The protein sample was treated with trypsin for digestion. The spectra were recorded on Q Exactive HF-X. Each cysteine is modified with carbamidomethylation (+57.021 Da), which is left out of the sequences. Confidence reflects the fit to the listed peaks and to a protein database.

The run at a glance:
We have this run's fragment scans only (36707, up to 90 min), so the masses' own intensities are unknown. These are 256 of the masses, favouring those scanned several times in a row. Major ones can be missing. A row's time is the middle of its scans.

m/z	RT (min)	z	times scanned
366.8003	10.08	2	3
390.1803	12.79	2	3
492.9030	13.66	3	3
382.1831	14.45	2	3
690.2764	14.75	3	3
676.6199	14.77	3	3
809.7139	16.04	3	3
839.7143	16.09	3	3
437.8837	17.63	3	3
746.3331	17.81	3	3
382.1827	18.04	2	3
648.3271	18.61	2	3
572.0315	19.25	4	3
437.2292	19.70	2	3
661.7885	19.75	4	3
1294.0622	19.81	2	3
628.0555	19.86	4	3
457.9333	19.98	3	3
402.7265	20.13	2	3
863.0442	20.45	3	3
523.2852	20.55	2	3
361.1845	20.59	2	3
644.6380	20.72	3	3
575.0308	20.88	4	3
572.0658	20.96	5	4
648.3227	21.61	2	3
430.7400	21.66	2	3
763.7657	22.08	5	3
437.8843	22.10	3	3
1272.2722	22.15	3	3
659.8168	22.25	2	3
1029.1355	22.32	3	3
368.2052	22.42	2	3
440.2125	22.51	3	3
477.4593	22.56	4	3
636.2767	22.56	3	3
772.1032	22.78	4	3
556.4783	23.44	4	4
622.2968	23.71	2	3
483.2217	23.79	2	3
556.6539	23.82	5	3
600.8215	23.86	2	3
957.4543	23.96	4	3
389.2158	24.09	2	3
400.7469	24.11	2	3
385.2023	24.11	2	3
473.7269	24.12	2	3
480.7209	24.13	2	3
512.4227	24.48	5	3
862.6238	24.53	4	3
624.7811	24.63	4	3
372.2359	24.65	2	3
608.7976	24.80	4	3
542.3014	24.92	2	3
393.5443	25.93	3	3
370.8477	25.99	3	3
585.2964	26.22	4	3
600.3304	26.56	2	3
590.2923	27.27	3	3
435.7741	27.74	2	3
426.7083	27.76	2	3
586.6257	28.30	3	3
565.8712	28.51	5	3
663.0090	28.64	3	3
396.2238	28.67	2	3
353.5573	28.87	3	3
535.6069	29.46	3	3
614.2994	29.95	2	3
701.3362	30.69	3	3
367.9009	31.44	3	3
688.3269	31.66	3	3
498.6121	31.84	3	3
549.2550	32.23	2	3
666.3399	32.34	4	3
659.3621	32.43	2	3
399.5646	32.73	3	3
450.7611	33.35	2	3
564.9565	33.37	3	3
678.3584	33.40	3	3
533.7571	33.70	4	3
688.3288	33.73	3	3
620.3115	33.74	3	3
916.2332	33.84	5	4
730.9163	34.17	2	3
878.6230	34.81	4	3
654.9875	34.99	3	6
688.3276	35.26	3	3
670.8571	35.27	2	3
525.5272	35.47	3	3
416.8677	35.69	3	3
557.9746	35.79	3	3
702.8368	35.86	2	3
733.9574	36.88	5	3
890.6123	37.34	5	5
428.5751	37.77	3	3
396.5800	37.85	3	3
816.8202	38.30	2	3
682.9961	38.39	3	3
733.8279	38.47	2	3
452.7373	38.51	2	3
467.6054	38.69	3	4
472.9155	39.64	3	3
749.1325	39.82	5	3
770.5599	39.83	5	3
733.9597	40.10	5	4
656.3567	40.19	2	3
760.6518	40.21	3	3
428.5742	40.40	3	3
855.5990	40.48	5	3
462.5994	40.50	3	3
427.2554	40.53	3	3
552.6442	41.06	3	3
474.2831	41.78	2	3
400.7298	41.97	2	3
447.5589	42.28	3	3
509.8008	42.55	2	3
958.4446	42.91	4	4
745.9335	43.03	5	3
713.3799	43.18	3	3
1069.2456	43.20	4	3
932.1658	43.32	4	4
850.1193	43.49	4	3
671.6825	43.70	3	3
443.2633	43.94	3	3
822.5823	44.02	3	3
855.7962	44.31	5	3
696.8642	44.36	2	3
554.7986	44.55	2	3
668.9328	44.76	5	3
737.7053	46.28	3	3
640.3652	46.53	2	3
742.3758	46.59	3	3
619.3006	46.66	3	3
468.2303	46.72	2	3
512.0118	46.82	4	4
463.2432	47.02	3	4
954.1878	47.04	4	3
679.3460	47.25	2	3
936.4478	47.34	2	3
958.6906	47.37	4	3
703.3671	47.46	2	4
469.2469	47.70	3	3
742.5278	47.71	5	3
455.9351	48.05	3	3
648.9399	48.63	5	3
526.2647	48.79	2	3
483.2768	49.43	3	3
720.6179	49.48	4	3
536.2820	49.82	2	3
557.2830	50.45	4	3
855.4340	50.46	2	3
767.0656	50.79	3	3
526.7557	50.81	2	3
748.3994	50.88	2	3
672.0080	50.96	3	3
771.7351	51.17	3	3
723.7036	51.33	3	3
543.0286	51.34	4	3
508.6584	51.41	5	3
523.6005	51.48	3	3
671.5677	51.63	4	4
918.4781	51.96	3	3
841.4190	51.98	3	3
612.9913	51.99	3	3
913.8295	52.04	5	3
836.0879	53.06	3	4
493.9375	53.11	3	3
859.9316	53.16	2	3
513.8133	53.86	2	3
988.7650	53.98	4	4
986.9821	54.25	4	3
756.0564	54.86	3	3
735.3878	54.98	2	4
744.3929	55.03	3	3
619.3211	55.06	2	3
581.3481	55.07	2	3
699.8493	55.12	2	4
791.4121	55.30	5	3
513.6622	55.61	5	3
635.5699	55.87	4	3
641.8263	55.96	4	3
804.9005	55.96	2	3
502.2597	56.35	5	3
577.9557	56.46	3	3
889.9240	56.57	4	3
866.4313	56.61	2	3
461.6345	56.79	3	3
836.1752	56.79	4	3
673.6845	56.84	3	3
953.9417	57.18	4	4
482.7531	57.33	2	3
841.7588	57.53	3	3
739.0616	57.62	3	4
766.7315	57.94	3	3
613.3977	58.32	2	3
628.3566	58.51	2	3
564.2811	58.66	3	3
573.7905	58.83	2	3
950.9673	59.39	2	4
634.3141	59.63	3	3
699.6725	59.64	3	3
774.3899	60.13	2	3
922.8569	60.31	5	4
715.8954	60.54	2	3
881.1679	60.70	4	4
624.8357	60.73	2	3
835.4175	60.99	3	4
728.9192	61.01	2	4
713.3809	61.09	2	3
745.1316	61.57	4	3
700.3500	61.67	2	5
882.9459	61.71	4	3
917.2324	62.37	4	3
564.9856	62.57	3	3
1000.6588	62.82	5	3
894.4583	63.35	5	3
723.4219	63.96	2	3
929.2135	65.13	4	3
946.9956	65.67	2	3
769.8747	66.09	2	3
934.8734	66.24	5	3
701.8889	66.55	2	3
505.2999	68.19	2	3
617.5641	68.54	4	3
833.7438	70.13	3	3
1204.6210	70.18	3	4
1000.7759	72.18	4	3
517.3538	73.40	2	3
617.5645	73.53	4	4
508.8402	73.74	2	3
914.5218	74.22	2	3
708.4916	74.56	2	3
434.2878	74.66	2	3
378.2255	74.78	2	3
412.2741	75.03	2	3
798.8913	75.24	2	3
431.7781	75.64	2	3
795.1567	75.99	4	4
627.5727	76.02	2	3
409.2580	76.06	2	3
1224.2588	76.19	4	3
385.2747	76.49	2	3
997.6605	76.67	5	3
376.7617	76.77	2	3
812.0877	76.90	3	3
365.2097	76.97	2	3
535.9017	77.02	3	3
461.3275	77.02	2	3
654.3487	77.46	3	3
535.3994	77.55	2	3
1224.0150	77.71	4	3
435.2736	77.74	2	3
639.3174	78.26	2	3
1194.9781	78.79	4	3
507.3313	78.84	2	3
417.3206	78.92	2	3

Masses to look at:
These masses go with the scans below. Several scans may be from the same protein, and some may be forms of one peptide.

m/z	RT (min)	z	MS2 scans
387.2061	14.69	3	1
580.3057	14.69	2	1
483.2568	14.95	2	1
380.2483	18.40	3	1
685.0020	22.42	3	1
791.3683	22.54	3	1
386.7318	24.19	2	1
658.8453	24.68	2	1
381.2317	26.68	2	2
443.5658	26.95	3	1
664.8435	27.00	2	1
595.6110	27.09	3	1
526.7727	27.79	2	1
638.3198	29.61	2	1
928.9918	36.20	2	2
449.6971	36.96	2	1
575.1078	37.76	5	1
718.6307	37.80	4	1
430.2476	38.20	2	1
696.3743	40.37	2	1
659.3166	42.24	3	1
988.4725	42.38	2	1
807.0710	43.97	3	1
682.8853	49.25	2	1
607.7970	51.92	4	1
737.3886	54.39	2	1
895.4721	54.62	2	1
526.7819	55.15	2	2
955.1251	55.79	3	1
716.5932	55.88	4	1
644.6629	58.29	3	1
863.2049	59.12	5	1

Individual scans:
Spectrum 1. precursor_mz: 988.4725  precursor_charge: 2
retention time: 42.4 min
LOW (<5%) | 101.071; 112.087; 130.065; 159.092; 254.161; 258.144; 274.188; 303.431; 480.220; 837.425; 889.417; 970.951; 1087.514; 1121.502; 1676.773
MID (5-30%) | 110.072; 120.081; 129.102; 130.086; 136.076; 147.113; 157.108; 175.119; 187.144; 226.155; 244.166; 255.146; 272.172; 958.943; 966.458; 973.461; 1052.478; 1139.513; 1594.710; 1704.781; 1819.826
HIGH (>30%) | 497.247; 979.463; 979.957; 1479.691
Top candidate: RPQDTQYYSPFSSFPR, probability 99%
Marked peaks:
| m/z | ion |
|---|---|
| 175.119 | y1 +R |
| 272.172 | y2 +P |
| 837.425 | y7 |
| 1087.514 | y9 +YS |
| 1479.691 | y12 +TQY |
| 1594.710 | y13 +D |
| 1819.826 | y15 +PQ |
| 254.161 | b2 +RP |
| 497.247 | b4 +QD |
| 889.417 | b7 +TQY |
| 1052.478 | b8 +Y |
| 1139.513 | b9 +S |
| 157.108 | y1-H2O |
| 255.146 | y2-NH3 |
| 480.220 | b4-NH3 |
| 1121.502 | b9-H2O |
| 979.463 | parent-H2O²⁺ |
| 979.957 | parent-NH3²⁺ |
| 101.071 | imm(Q) |
| 112.087 | imm(R-NH3) |
| 120.081 | imm(F) |
| 136.076 | imm(Y) |

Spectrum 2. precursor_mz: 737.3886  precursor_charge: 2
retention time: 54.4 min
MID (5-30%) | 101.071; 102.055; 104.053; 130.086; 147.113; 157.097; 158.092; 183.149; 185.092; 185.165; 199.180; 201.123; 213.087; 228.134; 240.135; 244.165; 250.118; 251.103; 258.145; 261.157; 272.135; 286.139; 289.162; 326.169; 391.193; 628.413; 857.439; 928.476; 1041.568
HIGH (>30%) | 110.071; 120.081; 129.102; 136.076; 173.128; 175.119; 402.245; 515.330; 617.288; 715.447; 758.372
Top candidate: GVEFLAVPSTYYK, probability 99%
Marked peaks:
| m/z | ion |
|---|---|
| 147.113 | y1 +K |
| 758.372 | y6 |
| 857.439 | y7 +V |
| 928.476 | y8 +A |
| 1041.568 | y9 +L |
| 157.097 | b2 +GV |
| 286.139 | b3 +E |
| 130.086 | y1-NH3 |
| 129.102 | a2 |
| 258.145 | a3 |
| 102.055 | imm(E) |
| 120.081 | imm(F) |
| 136.076 | imm(Y) |

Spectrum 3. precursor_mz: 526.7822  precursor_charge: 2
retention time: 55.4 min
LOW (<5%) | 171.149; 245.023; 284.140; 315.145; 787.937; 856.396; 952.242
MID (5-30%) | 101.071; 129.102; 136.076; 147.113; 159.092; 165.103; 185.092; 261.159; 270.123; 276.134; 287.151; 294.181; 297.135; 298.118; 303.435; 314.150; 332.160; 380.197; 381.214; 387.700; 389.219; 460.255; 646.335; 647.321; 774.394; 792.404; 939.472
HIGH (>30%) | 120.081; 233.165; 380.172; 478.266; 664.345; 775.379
Top candidate: IFQWPSFK, probability 99%
Marked peaks:
| m/z | ion |
|---|---|
| 147.113 | y1 +K |
| 294.181 | y2 +F |
| 381.214 | y3 +S |
| 478.266 | y4 +P |
| 664.345 | y5 +W |
| 792.404 | y6 +Q |
| 939.472 | y7 +F |
| 261.159 | b2 +IF |
| 389.219 | b3 +Q |
| 129.102 | y1-H2O |
| 460.255 | y4-H2O |
| 646.335 | y5-H2O |
| 647.321 | y5-NH3 |
| 774.394 | y6-H2O |
| 775.379 | y6-NH3 |
| 387.700 | y6-H2O²⁺ |
| 233.165 | a2 |
| 185.092 | internal PS |
| 276.134 | internal FQ |
| 284.140 | internal WP |
| 287.151 | internal QW-CO |
| 314.150 | internal PSF-H2O |
| 315.145 | internal QW |
| 332.160 | internal PSF |
| 101.071 | imm(Q) |
| 120.081 | imm(F) |
| 159.092 | imm(W) |

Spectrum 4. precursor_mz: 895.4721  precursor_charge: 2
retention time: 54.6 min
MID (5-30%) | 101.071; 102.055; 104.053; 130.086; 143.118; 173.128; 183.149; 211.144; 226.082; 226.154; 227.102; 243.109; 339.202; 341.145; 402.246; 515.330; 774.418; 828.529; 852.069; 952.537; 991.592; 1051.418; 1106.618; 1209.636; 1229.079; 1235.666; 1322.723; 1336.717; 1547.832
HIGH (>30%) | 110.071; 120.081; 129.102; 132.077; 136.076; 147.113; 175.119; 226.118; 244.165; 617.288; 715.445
Top candidate: NQPQIQEYLEVTSLK, probability 90%
Marked peaks:
| m/z | ion |
|---|---|
| 147.113 | y1 +K |
| 952.537 | y8 |
| 1209.636 | y10 +QE |
| 1322.723 | y11 +I |
| 1547.832 | y13 +PQ |
| 774.418 | y13²⁺ |
| 243.109 | b2 +NQ |
| 129.102 | y1-H2O |
| 130.086 | y1-NH3 |
| 226.082 | b2-NH3 |
| 339.202 | internal PQI |
| 101.071 | imm(Q) |
| 102.055 | imm(E) |
| 136.076 | imm(Y) |

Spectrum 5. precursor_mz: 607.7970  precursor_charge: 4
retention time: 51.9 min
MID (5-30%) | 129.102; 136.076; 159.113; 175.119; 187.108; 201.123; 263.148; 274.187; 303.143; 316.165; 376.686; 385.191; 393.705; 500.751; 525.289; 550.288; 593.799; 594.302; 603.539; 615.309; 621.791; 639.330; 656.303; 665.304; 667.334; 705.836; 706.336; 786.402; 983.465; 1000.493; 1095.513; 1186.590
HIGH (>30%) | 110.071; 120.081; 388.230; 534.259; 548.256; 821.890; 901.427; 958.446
Top candidate: LDDLRTEDHFSVVDFNHNVR, probability 99%
Marked peaks:
| m/z | ion |
|---|---|
| 175.119 | y1 +R |
| 274.187 | y2 +V |
| 388.230 | y3 +N |
| 525.289 | y4 +H |
| 263.148 | y4²⁺ |
| 639.330 | y5 +N |
| 786.402 | y6 +F |
| 393.705 | y6²⁺ |
| 901.427 | y7 +D |
| 1000.493 | y8 +V |
| 500.751 | y8²⁺ |
| 550.288 | y9²⁺ +V |
| 1186.590 | y10 +S |
| 593.799 | y10²⁺ |
| 667.334 | y11²⁺ +F |
| 958.446 | b8 |
| 1095.513 | b9 +H |
| 548.256 | b9²⁺ |
| 621.791 | b10²⁺ +F |
| 665.304 | b11²⁺ +S |
| 821.890 | b14²⁺ +VVD |
| 385.191 | y6-NH3²⁺ |
| 983.465 | y8-NH3 |
| 656.303 | b11-H2O²⁺ |
| 705.836 | b12-H2O²⁺ |
| 706.336 | b12-NH3²⁺ |
| 201.123 | a2 |
| 603.539 | parent-NH3⁴⁺ |
| 159.113 | internal SV-CO |
| 187.108 | internal SV |
| 110.071 | imm(H) |
| 120.081 | imm(F) |
| 594.302 | y10²⁺ 13C |

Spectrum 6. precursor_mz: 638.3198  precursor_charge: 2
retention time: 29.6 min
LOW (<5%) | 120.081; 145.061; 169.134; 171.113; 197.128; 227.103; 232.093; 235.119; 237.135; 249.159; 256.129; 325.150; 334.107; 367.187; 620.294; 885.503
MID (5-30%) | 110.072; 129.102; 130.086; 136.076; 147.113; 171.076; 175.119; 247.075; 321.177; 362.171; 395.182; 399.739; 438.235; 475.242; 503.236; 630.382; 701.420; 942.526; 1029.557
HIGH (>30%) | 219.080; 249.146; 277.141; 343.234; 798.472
Top candidate: DMSGSPASSIPVK, probability 99%
Marked peaks:
| m/z | ion |
|---|---|
| 147.113 | y1 +K |
| 343.234 | y3 +PV |
| 630.382 | y6 +SSI |
| 701.420 | y7 +A |
| 798.472 | y8 +P |
| 399.739 | y8²⁺ |
| 885.503 | y9 +S |
| 942.526 | y10 +G |
| 1029.557 | y11 +S |
| 247.075 | b2 +DM |
| 334.107 | b3 +S |
| 129.102 | y1-H2O |
| 130.086 | y1-NH3 |
| 219.080 | a2 |
| 145.061 | internal SG |
| 169.134 | internal PV-CO |
| 197.128 | internal PV |
| 232.093 | internal SGS |
| 256.129 | internal SPA |

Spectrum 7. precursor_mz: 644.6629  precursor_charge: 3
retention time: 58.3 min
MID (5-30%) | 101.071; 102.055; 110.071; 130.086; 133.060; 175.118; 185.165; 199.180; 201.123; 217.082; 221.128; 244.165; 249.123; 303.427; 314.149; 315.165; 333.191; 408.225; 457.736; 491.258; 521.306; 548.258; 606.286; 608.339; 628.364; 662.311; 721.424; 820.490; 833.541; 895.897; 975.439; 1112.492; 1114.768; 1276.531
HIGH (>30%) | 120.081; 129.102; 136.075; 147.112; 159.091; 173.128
Top candidate: KDAEAFYASEVLSINFK, probability 99%
Marked peaks:
| m/z | ion |
|---|---|
| 147.112 | y1 +K |
| 408.225 | y3 +NF |
| 521.306 | y4 +I |
| 608.339 | y5 +S |
| 721.424 | y6 +L |
| 820.490 | y7 +V |
| 315.165 | b3 +KDA |
| 662.311 | b6 +EAF |
| 1112.492 | b10 |
| 606.286 | b11²⁺ +V |
| 129.102 | y1-H2O |
| 130.086 | y1-NH3 |
| 249.123 | b5-H2O²⁺ |
| 173.128 | internal LS-CO |
| 201.123 | internal LS |
| 217.082 | internal SE |
| 102.055 | imm(E) |
| 120.081 | imm(F) |
| 136.075 | imm(Y) |

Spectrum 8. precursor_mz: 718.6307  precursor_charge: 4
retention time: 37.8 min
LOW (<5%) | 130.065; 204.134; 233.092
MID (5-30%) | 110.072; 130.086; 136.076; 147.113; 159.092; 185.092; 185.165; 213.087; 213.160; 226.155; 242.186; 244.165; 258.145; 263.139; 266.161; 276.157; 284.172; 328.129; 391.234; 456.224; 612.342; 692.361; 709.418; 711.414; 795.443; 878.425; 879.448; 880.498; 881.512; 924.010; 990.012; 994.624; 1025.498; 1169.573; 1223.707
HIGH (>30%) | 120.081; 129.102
Top candidate: KIFTSDADFSGITNDHKLAVSQVIHK, probability 90%
Marked peaks:
| m/z | ion |
|---|---|
| 147.113 | y1 +K |
| 284.172 | y2 +H |
| 711.414 | y6 |
| 881.512 | y8 +AV |
| 795.443 | y14²⁺ |
| 880.498 | y16²⁺ +GI |
| 924.010 | y17²⁺ +S |
| 242.186 | b2 +KI |
| 692.361 | b6 |
| 878.425 | b8 +AD |
| 1025.498 | b9 +F |
| 129.102 | y1-H2O |
| 130.086 | y1-NH3 |
| 266.161 | y2-H2O |
| 185.165 | internal VI-CO |
| 213.160 | internal VI |
| 258.145 | internal SGI |
| 110.072 | imm(H) |
| 120.081 | imm(F) |

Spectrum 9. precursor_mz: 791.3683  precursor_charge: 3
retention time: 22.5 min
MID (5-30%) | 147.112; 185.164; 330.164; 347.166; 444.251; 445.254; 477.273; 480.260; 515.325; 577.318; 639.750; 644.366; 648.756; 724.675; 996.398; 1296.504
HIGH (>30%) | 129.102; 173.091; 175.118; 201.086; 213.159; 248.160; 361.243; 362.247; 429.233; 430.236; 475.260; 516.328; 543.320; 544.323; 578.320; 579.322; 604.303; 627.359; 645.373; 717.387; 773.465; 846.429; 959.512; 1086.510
Top candidate: AEAGDSHEQASGSSVLELEKGDR, probability 90%
Marked peaks:
| m/z | ion |
|---|---|
| 175.118 | y1 +R |
| 347.166 | y3 +GD |
| 475.260 | y4 +K |
| 604.303 | y5 +E |
| 717.387 | y6 +L |
| 846.429 | y7 +E |
| 959.512 | y8 +L |
| 480.260 | y8²⁺ |
| 1086.510 | y21²⁺ |
| 724.675 | y21³⁺ |
| 201.086 | b2 +AE |
| 996.398 | b10 |
| 1296.504 | b14-H2O |
| 648.756 | b14-H2O²⁺ |
| 173.091 | a2 |
| 429.233 | internal SVLE |

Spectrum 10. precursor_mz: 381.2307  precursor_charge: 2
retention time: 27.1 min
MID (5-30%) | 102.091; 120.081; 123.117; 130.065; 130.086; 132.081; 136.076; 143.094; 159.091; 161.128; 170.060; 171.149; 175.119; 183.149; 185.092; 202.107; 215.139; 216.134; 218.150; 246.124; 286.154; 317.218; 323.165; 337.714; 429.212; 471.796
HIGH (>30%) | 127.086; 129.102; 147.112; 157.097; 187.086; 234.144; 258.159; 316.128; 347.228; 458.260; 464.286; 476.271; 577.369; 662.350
Top candidate: SPLFLGK, probability 99%
Marked peaks:
| m/z | ion |
|---|---|
| 147.112 | y1 +K |
| 317.218 | y3 +LG |
| 464.286 | y4 +F |
| 577.369 | y5 +L |
| 337.714 | y6²⁺ +P |
| 185.092 | b2 +SP |
| 129.102 | y1-H2O |
| 130.086 | y1-NH3 |
| 157.097 | a2 |
| 120.081 | imm(F) |

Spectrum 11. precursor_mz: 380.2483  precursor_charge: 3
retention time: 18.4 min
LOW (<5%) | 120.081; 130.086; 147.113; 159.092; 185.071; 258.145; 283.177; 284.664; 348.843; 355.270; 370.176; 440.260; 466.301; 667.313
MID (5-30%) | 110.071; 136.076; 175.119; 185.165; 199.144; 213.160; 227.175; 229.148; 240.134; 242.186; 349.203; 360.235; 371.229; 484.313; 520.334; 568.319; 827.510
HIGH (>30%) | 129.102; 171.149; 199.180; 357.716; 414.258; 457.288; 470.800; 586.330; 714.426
Top candidate: VVLLKEPGKR, probability 99%
Marked peaks:
| m/z | ion |
|---|---|
| 175.119 | y1 +R |
| 360.235 | y3 +GK |
| 457.288 | y4 +P |
| 229.148 | y4²⁺ |
| 586.330 | y5 +E |
| 714.426 | y6 +K |
| 357.716 | y6²⁺ |
| 827.510 | y7 +L |
| 414.258 | y7²⁺ |
| 470.800 | y8²⁺ +L |
| 520.334 | y9²⁺ +V |
| 199.144 | b2 +VV |
| 440.260 | y4-NH3 |
| 568.319 | y5-H2O |
| 284.664 | y5-H2O²⁺ |
| 349.203 | y6-NH3²⁺ |
| 171.149 | a2 |
| 185.165 | internal VL-CO |
| 199.180 | internal LL-CO |
| 213.160 | internal VL |
| 227.175 | internal LL |
| 240.134 | internal KE-H2O |
| 242.186 | internal LK |
| 258.145 | internal KE |
| 283.177 | internal PGK |
| 355.270 | internal LLK |
| 371.229 | internal LKE |
| 484.313 | internal LLKE |

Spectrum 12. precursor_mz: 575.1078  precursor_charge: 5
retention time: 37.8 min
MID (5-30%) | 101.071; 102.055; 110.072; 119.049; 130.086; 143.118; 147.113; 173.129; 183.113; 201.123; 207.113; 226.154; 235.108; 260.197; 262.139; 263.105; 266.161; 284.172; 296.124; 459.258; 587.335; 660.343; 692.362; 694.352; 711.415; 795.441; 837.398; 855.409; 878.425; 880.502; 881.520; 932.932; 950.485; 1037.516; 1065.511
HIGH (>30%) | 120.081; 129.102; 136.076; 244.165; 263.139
The same neutral mass as scan 8, in a different charge state and at about the same time. Shared peaks include that scan's b6, b8, y1, y2, y6, y8, y14²⁺ and y16²⁺.
Top candidate: KIFTSDADFSGITNDHKLAVSQVIHK, probability 90%
Marked peaks:
| m/z | ion |
|---|---|
| 147.113 | y1 +K |
| 284.172 | y2 +H |
| 711.415 | y6 |
| 881.520 | y8 +AV |
| 795.441 | y14²⁺ |
| 880.502 | y16²⁺ +GI |
| 587.335 | y16³⁺ |
| 692.362 | b6 |
| 878.425 | b8 +AD |
| 129.102 | y1-H2O |
| 130.086 | y1-NH3 |
| 266.161 | y2-H2O |
| 101.071 | imm(Q) |
| 110.072 | imm(H) |
| 120.081 | imm(F) |

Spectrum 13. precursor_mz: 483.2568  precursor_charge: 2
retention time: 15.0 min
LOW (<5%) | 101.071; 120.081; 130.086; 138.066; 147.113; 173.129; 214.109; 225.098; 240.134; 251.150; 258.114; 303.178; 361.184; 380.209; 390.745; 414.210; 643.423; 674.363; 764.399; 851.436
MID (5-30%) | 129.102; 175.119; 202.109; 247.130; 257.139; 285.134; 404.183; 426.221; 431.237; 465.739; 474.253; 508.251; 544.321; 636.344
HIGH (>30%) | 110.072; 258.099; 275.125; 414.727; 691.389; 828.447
Top candidate: HHFLQGAR, probability 99%
Marked peaks:
| m/z | ion |
|---|---|
| 175.119 | y1 +R |
| 303.178 | y3 +GA |
| 431.237 | y4 +Q |
| 544.321 | y5 +L |
| 691.389 | y6 +F |
| 828.447 | y7 +H |
| 414.727 | y7²⁺ |
| 275.125 | b2 +HH |
| 414.210 | y4-NH3 |
| 674.363 | y6-NH3 |
| 404.183 | b3-H2O |
| 247.130 | a2 |
| 474.253 | parent-H2O²⁺ |
| 257.139 | internal HF-CO |
| 285.134 | internal HF |
| 101.071 | imm(Q) |
| 110.072 | imm(H) |
| 120.081 | imm(F) |

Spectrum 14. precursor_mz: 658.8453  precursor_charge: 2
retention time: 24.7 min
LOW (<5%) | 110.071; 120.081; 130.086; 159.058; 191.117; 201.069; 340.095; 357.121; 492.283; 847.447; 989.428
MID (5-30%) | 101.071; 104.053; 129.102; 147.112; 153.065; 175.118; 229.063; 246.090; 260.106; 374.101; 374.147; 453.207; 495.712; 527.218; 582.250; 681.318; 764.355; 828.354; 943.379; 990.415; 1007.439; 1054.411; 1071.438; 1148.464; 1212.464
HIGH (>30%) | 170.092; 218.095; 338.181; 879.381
Top candidate: AFDVGRPQEGLK, probability 60%; else another sequence or form, probability 40%
Marked peaks:
| m/z | ion |
|---|---|
| 147.112 | y1 +K |
| 492.283 | y9²⁺ |
| 129.102 | y1-H2O |
| 130.086 | y1-NH3 |
| 191.117 | a2 |
| 101.071 | imm(Q) |
| 120.081 | imm(F) |
Probable co-eluting peptide: NMQDM(+15.99)VEDYR [z=2] - y1 175.118, b2 246.090, y2 338.181, b3 374.147, y3 453.207, y4 582.250, y5 681.318, y6 828.354, y7 943.379, y8 1071.438

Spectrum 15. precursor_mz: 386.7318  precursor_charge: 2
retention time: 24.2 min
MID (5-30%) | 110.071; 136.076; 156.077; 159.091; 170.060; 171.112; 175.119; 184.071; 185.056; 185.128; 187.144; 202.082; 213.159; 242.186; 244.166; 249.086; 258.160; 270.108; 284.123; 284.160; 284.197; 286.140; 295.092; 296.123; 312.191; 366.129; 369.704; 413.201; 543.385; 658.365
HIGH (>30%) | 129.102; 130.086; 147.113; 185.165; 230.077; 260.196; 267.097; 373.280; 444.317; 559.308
Top candidate: NDVALLK, probability 99%
Marked peaks:
| m/z | ion |
|---|---|
| 147.113 | y1 +K |
| 260.196 | y2 +L |
| 373.280 | y3 +L |
| 444.317 | y4 +A |
| 543.385 | y5 +V |
| 230.077 | b2 +ND |
| 129.102 | y1-H2O |
| 130.086 | y1-NH3 |
| 242.186 | y2-H2O |
| 202.082 | a2 |
| 284.197 | internal VAL |
| 286.140 | internal DVA |

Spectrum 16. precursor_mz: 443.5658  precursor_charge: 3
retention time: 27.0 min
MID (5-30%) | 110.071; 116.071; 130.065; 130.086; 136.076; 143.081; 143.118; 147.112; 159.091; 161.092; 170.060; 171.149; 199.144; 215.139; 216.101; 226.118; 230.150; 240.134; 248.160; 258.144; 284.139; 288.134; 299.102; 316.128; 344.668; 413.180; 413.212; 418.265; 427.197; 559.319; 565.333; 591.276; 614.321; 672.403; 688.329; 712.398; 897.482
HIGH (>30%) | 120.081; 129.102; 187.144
Top candidate: TSDKGQFFGITK, probability 99%
Marked peaks:
| m/z | ion |
|---|---|
| 147.112 | y1 +K |
| 248.160 | y2 +T |
| 418.265 | y4 +GI |
| 565.333 | y5 +F |
| 712.398 | y6 +F |
| 897.482 | y8 +GQ |
| 614.321 | y11²⁺ +SDK |
| 129.102 | y1-H2O |
| 130.086 | y1-NH3 |
| 230.150 | y2-H2O |
| 116.071 | y2-NH3²⁺ |
| 161.092 | a2 |
| 120.081 | imm(F) |

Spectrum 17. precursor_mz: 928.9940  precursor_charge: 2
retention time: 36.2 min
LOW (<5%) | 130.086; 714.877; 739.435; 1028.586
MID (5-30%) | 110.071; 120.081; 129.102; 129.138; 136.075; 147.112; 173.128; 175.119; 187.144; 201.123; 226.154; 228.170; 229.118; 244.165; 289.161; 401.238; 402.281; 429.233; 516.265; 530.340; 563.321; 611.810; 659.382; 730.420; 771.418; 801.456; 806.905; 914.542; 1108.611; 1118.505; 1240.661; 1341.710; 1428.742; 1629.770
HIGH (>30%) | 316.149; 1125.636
Top candidate: SLDLSTDPNLAAEKINR, probability 99%
Marked peaks:
| m/z | ion |
|---|---|
| 175.119 | y1 +R |
| 289.161 | y2 +N |
| 530.340 | y4 +KI |
| 659.382 | y5 +E |
| 730.420 | y6 +A |
| 801.456 | y7 +A |
| 914.542 | y8 +L |
| 1028.586 | y9 +N |
| 1125.636 | y10 +P |
| 563.321 | y10²⁺ |
| 1240.661 | y11 +D |
| 1341.710 | y12 +T |
| 1428.742 | y13 +S |
| 714.877 | y13²⁺ |
| 771.418 | y14²⁺ +L |
| 201.123 | b2 +SL |
| 316.149 | b3 +D |
| 429.233 | b4 +L |
| 516.265 | b5 +S |
| 1108.611 | y10-NH3 |
| 173.128 | a2 |
| 401.238 | a4 |
| 229.118 | internal LD |

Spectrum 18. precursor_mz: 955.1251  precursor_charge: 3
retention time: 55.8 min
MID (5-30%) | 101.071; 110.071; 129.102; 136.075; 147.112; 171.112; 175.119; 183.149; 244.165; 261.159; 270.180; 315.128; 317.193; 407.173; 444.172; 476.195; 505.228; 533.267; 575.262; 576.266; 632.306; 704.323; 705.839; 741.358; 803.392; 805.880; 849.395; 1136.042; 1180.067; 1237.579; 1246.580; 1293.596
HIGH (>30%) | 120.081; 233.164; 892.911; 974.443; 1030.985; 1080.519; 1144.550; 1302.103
Top candidate: FIEDAQVLYSSEAFPTNFRDSEAAR, probability 99%
Marked peaks:
| m/z | ion |
|---|---|
| 175.119 | y1 +R |
| 317.193 | y3 +AA |
| 533.267 | y5 +SE |
| 632.306 | y11²⁺ |
| 705.839 | y12²⁺ +F |
| 741.358 | y13²⁺ +A |
| 805.880 | y14²⁺ +E |
| 849.395 | y15²⁺ +S |
| 892.911 | y16²⁺ +S |
| 974.443 | y17²⁺ +Y |
| 1030.985 | y18²⁺ +L |
| 1080.519 | y19²⁺ +V |
| 1144.550 | y20²⁺ +Q |
| 1180.067 | y21²⁺ +A |
| 1237.579 | y22²⁺ +D |
| 1302.103 | y23²⁺ +E |
| 261.159 | b2 +FI |
| 505.228 | b4 +ED |
| 576.266 | b5 +A |
| 704.323 | b6 +Q |
| 803.392 | b7 +V |
| 575.262 | y10-NH3²⁺ |
| 1246.580 | y11-NH3 |
| 1136.042 | y20-NH3²⁺ |
| 1293.596 | y23-NH3²⁺ |
| 233.164 | a2 |
| 315.128 | internal DAQ |
| 444.172 | internal EDAQ |
| 101.071 | imm(Q) |
| 120.081 | imm(F) |
| 136.075 | imm(Y) |

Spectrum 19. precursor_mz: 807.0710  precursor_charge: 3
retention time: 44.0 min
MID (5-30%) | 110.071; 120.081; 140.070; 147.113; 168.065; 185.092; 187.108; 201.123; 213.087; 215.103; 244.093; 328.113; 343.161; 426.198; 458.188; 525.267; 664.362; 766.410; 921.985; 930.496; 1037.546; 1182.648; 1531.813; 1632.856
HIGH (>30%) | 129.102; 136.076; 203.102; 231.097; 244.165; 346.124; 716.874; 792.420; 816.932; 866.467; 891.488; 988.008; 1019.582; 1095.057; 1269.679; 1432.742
Top candidate: TEDVDQVTVYSYKVQSTITSR, probability 99%
Marked peaks:
| m/z | ion |
|---|---|
| 664.362 | y6 |
| 792.420 | y7 +Q |
| 891.488 | y8 +V |
| 1019.582 | y9 +K |
| 1182.648 | y10 +Y |
| 1269.679 | y11 +S |
| 1432.742 | y12 +Y |
| 716.874 | y12²⁺ |
| 1531.813 | y13 +V |
| 766.410 | y13²⁺ |
| 1632.856 | y14 +T |
| 816.932 | y14²⁺ |
| 866.467 | y15²⁺ +V |
| 930.496 | y16²⁺ +Q |
| 988.008 | y17²⁺ +D |
| 1037.546 | y18²⁺ +V |
| 1095.057 | y19²⁺ +D |
| 231.097 | b2 +TE |
| 346.124 | b3 +D |
| 921.985 | y16-NH3²⁺ |
| 213.087 | b2-H2O |
| 328.113 | b3-H2O |
| 203.102 | a2 |
| 187.108 | internal DV-CO |
| 201.123 | internal VT |
| 215.103 | internal DV |
| 244.093 | internal DQ |
| 343.161 | internal VDQ |
| 458.188 | internal DVDQ |
| 136.076 | imm(Y) |

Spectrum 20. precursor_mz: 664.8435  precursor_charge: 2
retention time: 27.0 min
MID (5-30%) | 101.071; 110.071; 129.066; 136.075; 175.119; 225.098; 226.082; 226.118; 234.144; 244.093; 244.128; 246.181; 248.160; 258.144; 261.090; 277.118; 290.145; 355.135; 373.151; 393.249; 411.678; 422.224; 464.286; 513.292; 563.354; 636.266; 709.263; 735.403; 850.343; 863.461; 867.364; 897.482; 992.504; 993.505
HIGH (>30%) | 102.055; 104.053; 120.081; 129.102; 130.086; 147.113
Same neutral mass as scan 16, in a different charge state and at about the same time. Recurring here: scan 16's y1, y2 and y8.
Top candidate: TSDKGQFFGITK, probability 90%
Marked peaks:
| m/z | ion |
|---|---|
| 147.113 | y1 +K |
| 248.160 | y2 +T |
| 897.482 | y8 |
| 513.292 | y9²⁺ +K |
| 129.102 | y1-H2O |
| 130.086 | y1-NH3 |
| 101.071 | imm(Q) |
| 120.081 | imm(F) |

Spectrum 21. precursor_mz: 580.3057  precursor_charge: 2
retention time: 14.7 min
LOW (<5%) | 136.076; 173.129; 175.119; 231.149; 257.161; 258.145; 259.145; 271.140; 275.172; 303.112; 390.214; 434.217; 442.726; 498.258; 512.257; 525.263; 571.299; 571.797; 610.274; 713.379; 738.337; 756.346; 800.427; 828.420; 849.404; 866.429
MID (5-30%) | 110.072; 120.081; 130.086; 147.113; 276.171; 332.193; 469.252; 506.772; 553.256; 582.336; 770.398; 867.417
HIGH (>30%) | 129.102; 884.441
Top candidate: FKNGMLHGQK, probability 99%
Marked peaks:
| m/z | ion |
|---|---|
| 147.113 | y1 +K |
| 275.172 | y2 +Q |
| 332.193 | y3 +G |
| 469.252 | y4 +H |
| 582.336 | y5 +L |
| 713.379 | y6 +M |
| 770.398 | y7 +G |
| 884.441 | y8 +N |
| 442.726 | y8²⁺ |
| 506.772 | y9²⁺ +K |
| 276.171 | b2 +FK |
| 390.214 | b3 +N |
| 828.420 | b7 |
| 129.102 | y1-H2O |
| 130.086 | y1-NH3 |
| 257.161 | y2-H2O |
| 258.145 | y2-NH3 |
| 498.258 | y9-NH3²⁺ |
| 259.145 | b2-NH3 |
| 434.217 | b8-H2O²⁺ |
| 800.427 | a7 |
| 571.299 | parent-H2O²⁺ |
| 571.797 | parent-NH3²⁺ |
| 303.112 | internal NGM |
| 110.072 | imm(H) |
| 120.081 | imm(F) |

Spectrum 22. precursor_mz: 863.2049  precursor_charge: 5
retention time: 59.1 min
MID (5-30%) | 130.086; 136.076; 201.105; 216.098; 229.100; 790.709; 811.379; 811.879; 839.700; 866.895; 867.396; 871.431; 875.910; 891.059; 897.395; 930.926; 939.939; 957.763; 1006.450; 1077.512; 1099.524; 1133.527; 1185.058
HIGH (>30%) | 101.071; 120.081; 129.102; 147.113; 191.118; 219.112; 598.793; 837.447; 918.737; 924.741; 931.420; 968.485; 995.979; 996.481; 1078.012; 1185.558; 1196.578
Top candidate: GMWAHSFDLESTREENFHVNEATTVQVPMMFQSNTIK, probability 60%; else another sequence or form, probability 40%
Marked peaks:
| m/z | ion |
|---|---|
| 147.113 | y1 +K |
| 837.447 | y7 |
| 968.485 | y8 +M |
| 1099.524 | y9 +M |
| 1196.578 | y10 +P |
| 598.793 | y10²⁺ |
| 839.700 | b21³⁺ |
| 1006.450 | b26³⁺ |
| 129.102 | y1-H2O |
| 130.086 | y1-NH3 |
| 101.071 | imm(Q) |
| 120.081 | imm(F) |

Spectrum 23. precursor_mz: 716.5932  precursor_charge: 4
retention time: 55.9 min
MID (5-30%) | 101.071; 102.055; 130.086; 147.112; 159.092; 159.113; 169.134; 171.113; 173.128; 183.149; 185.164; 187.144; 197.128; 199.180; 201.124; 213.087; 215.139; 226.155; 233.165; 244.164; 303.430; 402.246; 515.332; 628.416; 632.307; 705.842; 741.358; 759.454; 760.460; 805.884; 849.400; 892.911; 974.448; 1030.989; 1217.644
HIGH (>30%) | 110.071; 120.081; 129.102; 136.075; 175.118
The same neutral mass as scan 18, in a different charge state and at about the same time. Recurring here: that scan's y11²⁺, y12²⁺, y13²⁺, y14²⁺, y15²⁺, y16²⁺, y17²⁺ and y18²⁺.
Top candidate: FIEDAQVLYSSEAFPTNFRDSEAAR, probability 90%
Marked peaks:
| m/z | ion |
|---|---|
| 175.118 | y1 +R |
| 632.307 | y11²⁺ |
| 705.842 | y12²⁺ +F |
| 741.358 | y13²⁺ +A |
| 805.884 | y14²⁺ +E |
| 849.400 | y15²⁺ +S |
| 892.911 | y16²⁺ +S |
| 974.448 | y17²⁺ +Y |
| 1030.989 | y18²⁺ +L |
| 233.165 | a2 |
| 101.071 | imm(Q) |
| 102.055 | imm(E) |
| 120.081 | imm(F) |
| 136.075 | imm(Y) |

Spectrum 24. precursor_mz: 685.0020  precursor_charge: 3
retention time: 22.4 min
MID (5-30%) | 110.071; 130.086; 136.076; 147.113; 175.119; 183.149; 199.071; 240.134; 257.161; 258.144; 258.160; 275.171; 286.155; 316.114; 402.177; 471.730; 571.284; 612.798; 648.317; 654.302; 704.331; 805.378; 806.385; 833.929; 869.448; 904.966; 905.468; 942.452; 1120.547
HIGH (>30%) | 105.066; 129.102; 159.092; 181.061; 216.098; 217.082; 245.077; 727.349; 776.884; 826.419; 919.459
Top candidate: DEAAGNLRQHDAEVDATLK, probability 60%; else another sequence or form, probability 40%
Marked peaks:
| m/z | ion |
|---|---|
| 147.113 | y1 +K |
| 833.929 | y15²⁺ |
| 869.448 | y16²⁺ +A |
| 904.966 | y17²⁺ +A |
| 245.077 | b2 +DE |
| 316.114 | b3 +A |
| 129.102 | y1-H2O |
| 130.086 | y1-NH3 |
| 217.082 | a2 |
| 110.071 | imm(H) |
| 905.468 | y17²⁺ 13C |

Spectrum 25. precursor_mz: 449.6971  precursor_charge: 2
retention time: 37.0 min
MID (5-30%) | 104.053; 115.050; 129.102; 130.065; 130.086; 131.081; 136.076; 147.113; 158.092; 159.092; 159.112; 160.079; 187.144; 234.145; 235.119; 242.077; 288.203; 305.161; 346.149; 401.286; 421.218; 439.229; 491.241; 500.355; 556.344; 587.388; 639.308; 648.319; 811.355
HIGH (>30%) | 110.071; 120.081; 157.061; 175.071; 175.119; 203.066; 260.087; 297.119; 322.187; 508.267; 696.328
Top candidate: SDGMWFR, probability 99%
Marked peaks:
| m/z | ion |
|---|---|
| 175.119 | y1 +R |
| 322.187 | y2 +F |
| 508.267 | y3 +W |
| 639.308 | y4 +M |
| 696.328 | y5 +G |
| 811.355 | y6 +D |
| 203.066 | b2 +SD |
| 260.087 | b3 +G |
| 158.092 | y1-NH3 |
| 305.161 | y2-NH3 |
| 491.241 | y3-NH3 |
| 242.077 | b3-H2O |
| 175.071 | a2 |
| 104.053 | imm(M) |
| 120.081 | imm(F) |
| 159.092 | imm(W) |

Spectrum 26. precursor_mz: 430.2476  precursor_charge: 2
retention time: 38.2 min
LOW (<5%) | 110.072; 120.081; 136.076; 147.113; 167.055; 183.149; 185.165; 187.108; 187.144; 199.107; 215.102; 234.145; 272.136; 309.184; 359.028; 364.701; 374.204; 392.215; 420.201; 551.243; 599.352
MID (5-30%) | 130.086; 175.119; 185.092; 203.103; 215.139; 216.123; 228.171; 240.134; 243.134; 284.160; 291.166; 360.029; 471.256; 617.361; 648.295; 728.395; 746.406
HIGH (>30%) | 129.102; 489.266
Top candidate: IEKPTGSK, probability 99%
Marked peaks:
| m/z | ion |
|---|---|
| 147.113 | y1 +K |
| 234.145 | y2 +S |
| 291.166 | y3 +G |
| 392.215 | y4 +T |
| 489.266 | y5 +P |
| 617.361 | y6 +K |
| 309.184 | y6²⁺ |
| 746.406 | y7 +E |
| 243.134 | b2 +IE |
| 129.102 | y1-H2O |
| 130.086 | y1-NH3 |
| 374.204 | y4-H2O |
| 471.256 | y5-H2O |
| 599.352 | y6-H2O |
| 728.395 | y7-H2O |
| 364.701 | y7-H2O²⁺ |
| 215.139 | a2 |

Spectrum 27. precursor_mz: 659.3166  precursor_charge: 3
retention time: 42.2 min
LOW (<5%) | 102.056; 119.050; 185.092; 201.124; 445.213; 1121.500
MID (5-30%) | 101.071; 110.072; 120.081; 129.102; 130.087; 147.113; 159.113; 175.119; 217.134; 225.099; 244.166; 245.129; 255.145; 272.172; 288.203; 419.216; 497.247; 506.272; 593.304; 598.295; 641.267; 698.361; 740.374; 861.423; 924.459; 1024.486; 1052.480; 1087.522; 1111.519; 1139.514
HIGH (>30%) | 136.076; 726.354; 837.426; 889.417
The same neutral mass as scan 1, in a different charge state and at about the same time. The peaks in common include that scan's b4, b7, b8, b9, y1, y2, y7 and y9.
Top candidate: RPQDTQYYSPFSSFPR, probability 99%
Marked peaks:
| m/z | ion |
|---|---|
| 175.119 | y1 +R |
| 272.172 | y2 +P |
| 506.272 | y4 +SF |
| 593.304 | y5 +S |
| 740.374 | y6 +F |
| 837.426 | y7 +P |
| 419.216 | y7²⁺ |
| 924.459 | y8 +S |
| 1087.522 | y9 +Y |
| 497.247 | b4 |
| 598.295 | b5 +T |
| 726.354 | b6 +Q |
| 889.417 | b7 +Y |
| 445.213 | b7²⁺ |
| 1052.480 | b8 +Y |
| 1139.514 | b9 +S |
| 255.145 | y2-NH3 |
| 245.129 | y4-NH3²⁺ |
| 1121.500 | b9-H2O |
| 698.361 | a6 |
| 861.423 | a7 |
| 1024.486 | a8 |
| 1111.519 | a9 |
| 185.092 | internal SP |
| 101.071 | imm(Q) |
| 120.081 | imm(F) |
| 136.076 | imm(Y) |

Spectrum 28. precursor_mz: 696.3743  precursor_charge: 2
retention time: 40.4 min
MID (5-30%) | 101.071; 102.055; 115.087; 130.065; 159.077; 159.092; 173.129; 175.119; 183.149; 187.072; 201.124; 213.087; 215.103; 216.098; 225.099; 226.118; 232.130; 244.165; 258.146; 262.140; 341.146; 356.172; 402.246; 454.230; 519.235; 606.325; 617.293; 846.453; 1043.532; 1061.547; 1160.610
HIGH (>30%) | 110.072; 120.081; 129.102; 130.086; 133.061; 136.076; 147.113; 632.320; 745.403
Top candidate: FAHYIITSQVVN, probability 99%
Marked peaks:
| m/z | ion |
|---|---|
| 133.061 | y1 +N |
| 232.130 | y2 +V |
| 356.172 | b3 +FAH |
| 519.235 | b4 +Y |
| 632.320 | b5 +I |
| 745.403 | b6 +I |
| 846.453 | b7 +T |
| 1061.547 | b9 +SQ |
| 1160.610 | b10 +V |
| 215.103 | y2-NH3 |
| 1043.532 | b9-H2O |
| 216.098 | internal SQ |
| 101.071 | imm(Q) |
| 110.072 | imm(H) |
| 120.081 | imm(F) |
| 136.076 | imm(Y) |

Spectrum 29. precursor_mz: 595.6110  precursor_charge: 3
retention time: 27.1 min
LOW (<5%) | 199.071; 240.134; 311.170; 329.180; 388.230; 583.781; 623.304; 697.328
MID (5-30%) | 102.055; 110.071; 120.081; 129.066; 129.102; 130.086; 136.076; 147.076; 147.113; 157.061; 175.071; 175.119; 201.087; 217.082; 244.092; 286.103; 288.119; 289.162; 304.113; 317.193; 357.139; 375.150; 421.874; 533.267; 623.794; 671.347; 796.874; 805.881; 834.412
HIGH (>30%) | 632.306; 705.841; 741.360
Compared with scan 23, this peptide measures about 1078.53 Da lighter. The peaks in common include scan 23's y1, y11²⁺, y12²⁺, y13²⁺ and y14²⁺.
Top candidate: SSEAFPTNFRDSEAAR, probability 99%
Marked peaks:
| m/z | ion |
|---|---|
| 175.119 | y1 +R |
| 317.193 | y3 +AA |
| 533.267 | y5 +SE |
| 583.781 | y10²⁺ |
| 632.306 | y11²⁺ +P |
| 705.841 | y12²⁺ +F |
| 741.360 | y13²⁺ +A |
| 805.881 | y14²⁺ +E |
| 175.071 | b2 +SS |
| 304.113 | b3 +E |
| 375.150 | b4 +A |
| 623.304 | y11-H2O²⁺ |
| 623.794 | y11-NH3²⁺ |
| 697.328 | y12-NH3²⁺ |
| 796.874 | y14-H2O²⁺ |
| 157.061 | b2-H2O |
| 286.103 | b3-H2O |
| 357.139 | b4-H2O |
| 147.076 | a2 |
| 199.071 | internal SE-H2O |
| 201.087 | internal EA |
| 217.082 | internal SE |
| 288.119 | internal SEA |
| 102.055 | imm(E) |
| 120.081 | imm(F) |

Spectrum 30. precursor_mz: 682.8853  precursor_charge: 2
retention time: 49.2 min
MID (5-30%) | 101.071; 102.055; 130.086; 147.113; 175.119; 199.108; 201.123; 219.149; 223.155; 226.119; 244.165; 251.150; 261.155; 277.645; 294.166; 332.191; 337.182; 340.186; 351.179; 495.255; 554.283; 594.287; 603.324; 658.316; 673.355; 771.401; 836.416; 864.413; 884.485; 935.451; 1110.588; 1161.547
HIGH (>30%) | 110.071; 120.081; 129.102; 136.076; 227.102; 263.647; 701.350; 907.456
Top candidate: VFQQQLEVFVK, probability 60%; else another sequence or form, probability 40%
Marked peaks:
| m/z | ion |
|---|---|
| 147.113 | y1 +K |
| 129.102 | y1-H2O |
| 130.086 | y1-NH3 |
| 219.149 | a2 |
| 101.071 | imm(Q) |
| 102.055 | imm(E) |
| 120.081 | imm(F) |
Probable co-eluting peptide: RHPYFYAPELLYYANK [z=3] - y2 261.155, b2 294.166, y3 332.191, y4 495.255, b4 554.283, y5 658.316, b5 701.350, y6 771.401, b6 864.413, y7 884.485, b7 935.451, y9 1110.588, b9 1161.547

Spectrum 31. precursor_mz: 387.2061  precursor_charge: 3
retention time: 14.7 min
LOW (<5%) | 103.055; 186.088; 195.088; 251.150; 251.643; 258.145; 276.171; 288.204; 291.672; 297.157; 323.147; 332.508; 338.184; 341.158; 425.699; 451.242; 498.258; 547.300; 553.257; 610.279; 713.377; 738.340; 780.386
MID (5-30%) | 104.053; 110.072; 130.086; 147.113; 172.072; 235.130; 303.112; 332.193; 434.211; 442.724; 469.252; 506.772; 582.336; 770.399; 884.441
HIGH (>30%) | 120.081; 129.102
Same neutral mass as scan 21, in a different charge state and at about the same time. The peaks in common include scan 21's y3, y4, y5, y6, y7, y8, y8²⁺ and y9²⁺.
Top candidate: FKNGMLHGQK, probability 99%
Marked peaks:
| m/z | ion |
|---|---|
| 147.113 | y1 +K |
| 332.193 | y3 +GQ |
| 469.252 | y4 +H |
| 235.130 | y4²⁺ |
| 582.336 | y5 +L |
| 291.672 | y5²⁺ |
| 713.377 | y6 +M |
| 770.399 | y7 +G |
| 884.441 | y8 +N |
| 442.724 | y8²⁺ |
| 506.772 | y9²⁺ +K |
| 338.184 | y9³⁺ |
| 276.171 | b2 +FK |
| 129.102 | y1-H2O |
| 130.086 | y1-NH3 |
| 258.145 | y2-NH3 |
| 451.242 | y4-H2O |
| 498.258 | y9-NH3²⁺ |
| 172.072 | internal NG |
| 186.088 | internal GQ |
| 195.088 | internal HG |
| 251.150 | internal LH |
| 303.112 | internal NGM |
| 323.147 | internal HGQ |
| 104.053 | imm(M) |
| 110.072 | imm(H) |
| 120.081 | imm(F) |

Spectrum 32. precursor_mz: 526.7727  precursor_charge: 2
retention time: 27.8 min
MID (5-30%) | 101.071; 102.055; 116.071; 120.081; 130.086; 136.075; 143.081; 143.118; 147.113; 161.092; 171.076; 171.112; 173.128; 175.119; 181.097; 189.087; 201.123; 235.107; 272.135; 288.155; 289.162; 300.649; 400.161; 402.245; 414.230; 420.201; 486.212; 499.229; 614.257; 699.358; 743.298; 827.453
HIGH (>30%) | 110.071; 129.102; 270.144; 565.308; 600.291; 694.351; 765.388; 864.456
Top candidate: STVAEYLNR, probability 99%
Marked peaks:
| m/z | ion |
|---|---|
| 175.119 | y1 +R |
| 289.162 | y2 +N |
| 402.245 | y3 +L |
| 565.308 | y4 +Y |
| 694.351 | y5 +E |
| 765.388 | y6 +A |
| 864.456 | y7 +V |
| 189.087 | b2 +ST |
| 288.155 | b3 +V |
| 272.135 | y2-NH3 |
| 171.076 | b2-H2O |
| 270.144 | b3-H2O |
| 161.092 | a2 |
| 143.118 | internal VA-CO |
| 171.112 | internal VA |
| 173.128 | internal TV-CO |
| 201.123 | internal TV |
| 102.055 | imm(E) |
| 136.075 | imm(Y) |

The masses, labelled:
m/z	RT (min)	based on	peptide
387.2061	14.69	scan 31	FKNGMLHGQK
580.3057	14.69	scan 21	FKNGMLHGQK
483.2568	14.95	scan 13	HHFLQGAR
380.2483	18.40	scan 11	VVLLKEPGKR
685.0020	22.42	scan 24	DEAAGNLRQHDAEVDATLK (uncertain)
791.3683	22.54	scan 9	AEAGDSHEQASGSSVLELEKGDR
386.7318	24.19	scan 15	NDVALLK
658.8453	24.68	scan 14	AFDVGRPQEGLK (uncertain)
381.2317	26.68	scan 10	SPLFLGK
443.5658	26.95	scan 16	TSDKGQFFGITK
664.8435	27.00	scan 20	TSDKGQFFGITK
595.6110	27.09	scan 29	SSEAFPTNFRDSEAAR
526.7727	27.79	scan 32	STVAEYLNR
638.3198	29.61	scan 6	DMSGSPASSIPVK
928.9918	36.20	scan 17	SLDLSTDPNLAAEKINR
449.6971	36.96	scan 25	SDGMWFR
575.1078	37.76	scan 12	KIFTSDADFSGITNDHKLAVSQVIHK
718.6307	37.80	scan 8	KIFTSDADFSGITNDHKLAVSQVIHK
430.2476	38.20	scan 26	IEKPTGSK
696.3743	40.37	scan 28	FAHYIITSQVVN
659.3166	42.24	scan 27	RPQDTQYYSPFSSFPR
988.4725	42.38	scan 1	RPQDTQYYSPFSSFPR
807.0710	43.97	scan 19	TEDVDQVTVYSYKVQSTITSR
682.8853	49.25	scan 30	VFQQQLEVFVK (uncertain)
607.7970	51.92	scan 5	LDDLRTEDHFSVVDFNHNVR
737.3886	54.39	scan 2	GVEFLAVPSTYYK
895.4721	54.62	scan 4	NQPQIQEYLEVTSLK
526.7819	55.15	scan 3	IFQWPSFK
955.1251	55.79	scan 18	FIEDAQVLYSSEAFPTNFRDSEAAR
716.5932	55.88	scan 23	FIEDAQVLYSSEAFPTNFRDSEAAR
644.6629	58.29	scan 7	KDAEAFYASEVLSINFK
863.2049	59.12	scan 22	GMWAHSFDLESTREENFHVNEATTVQVPMMFQSNTIK (uncertain)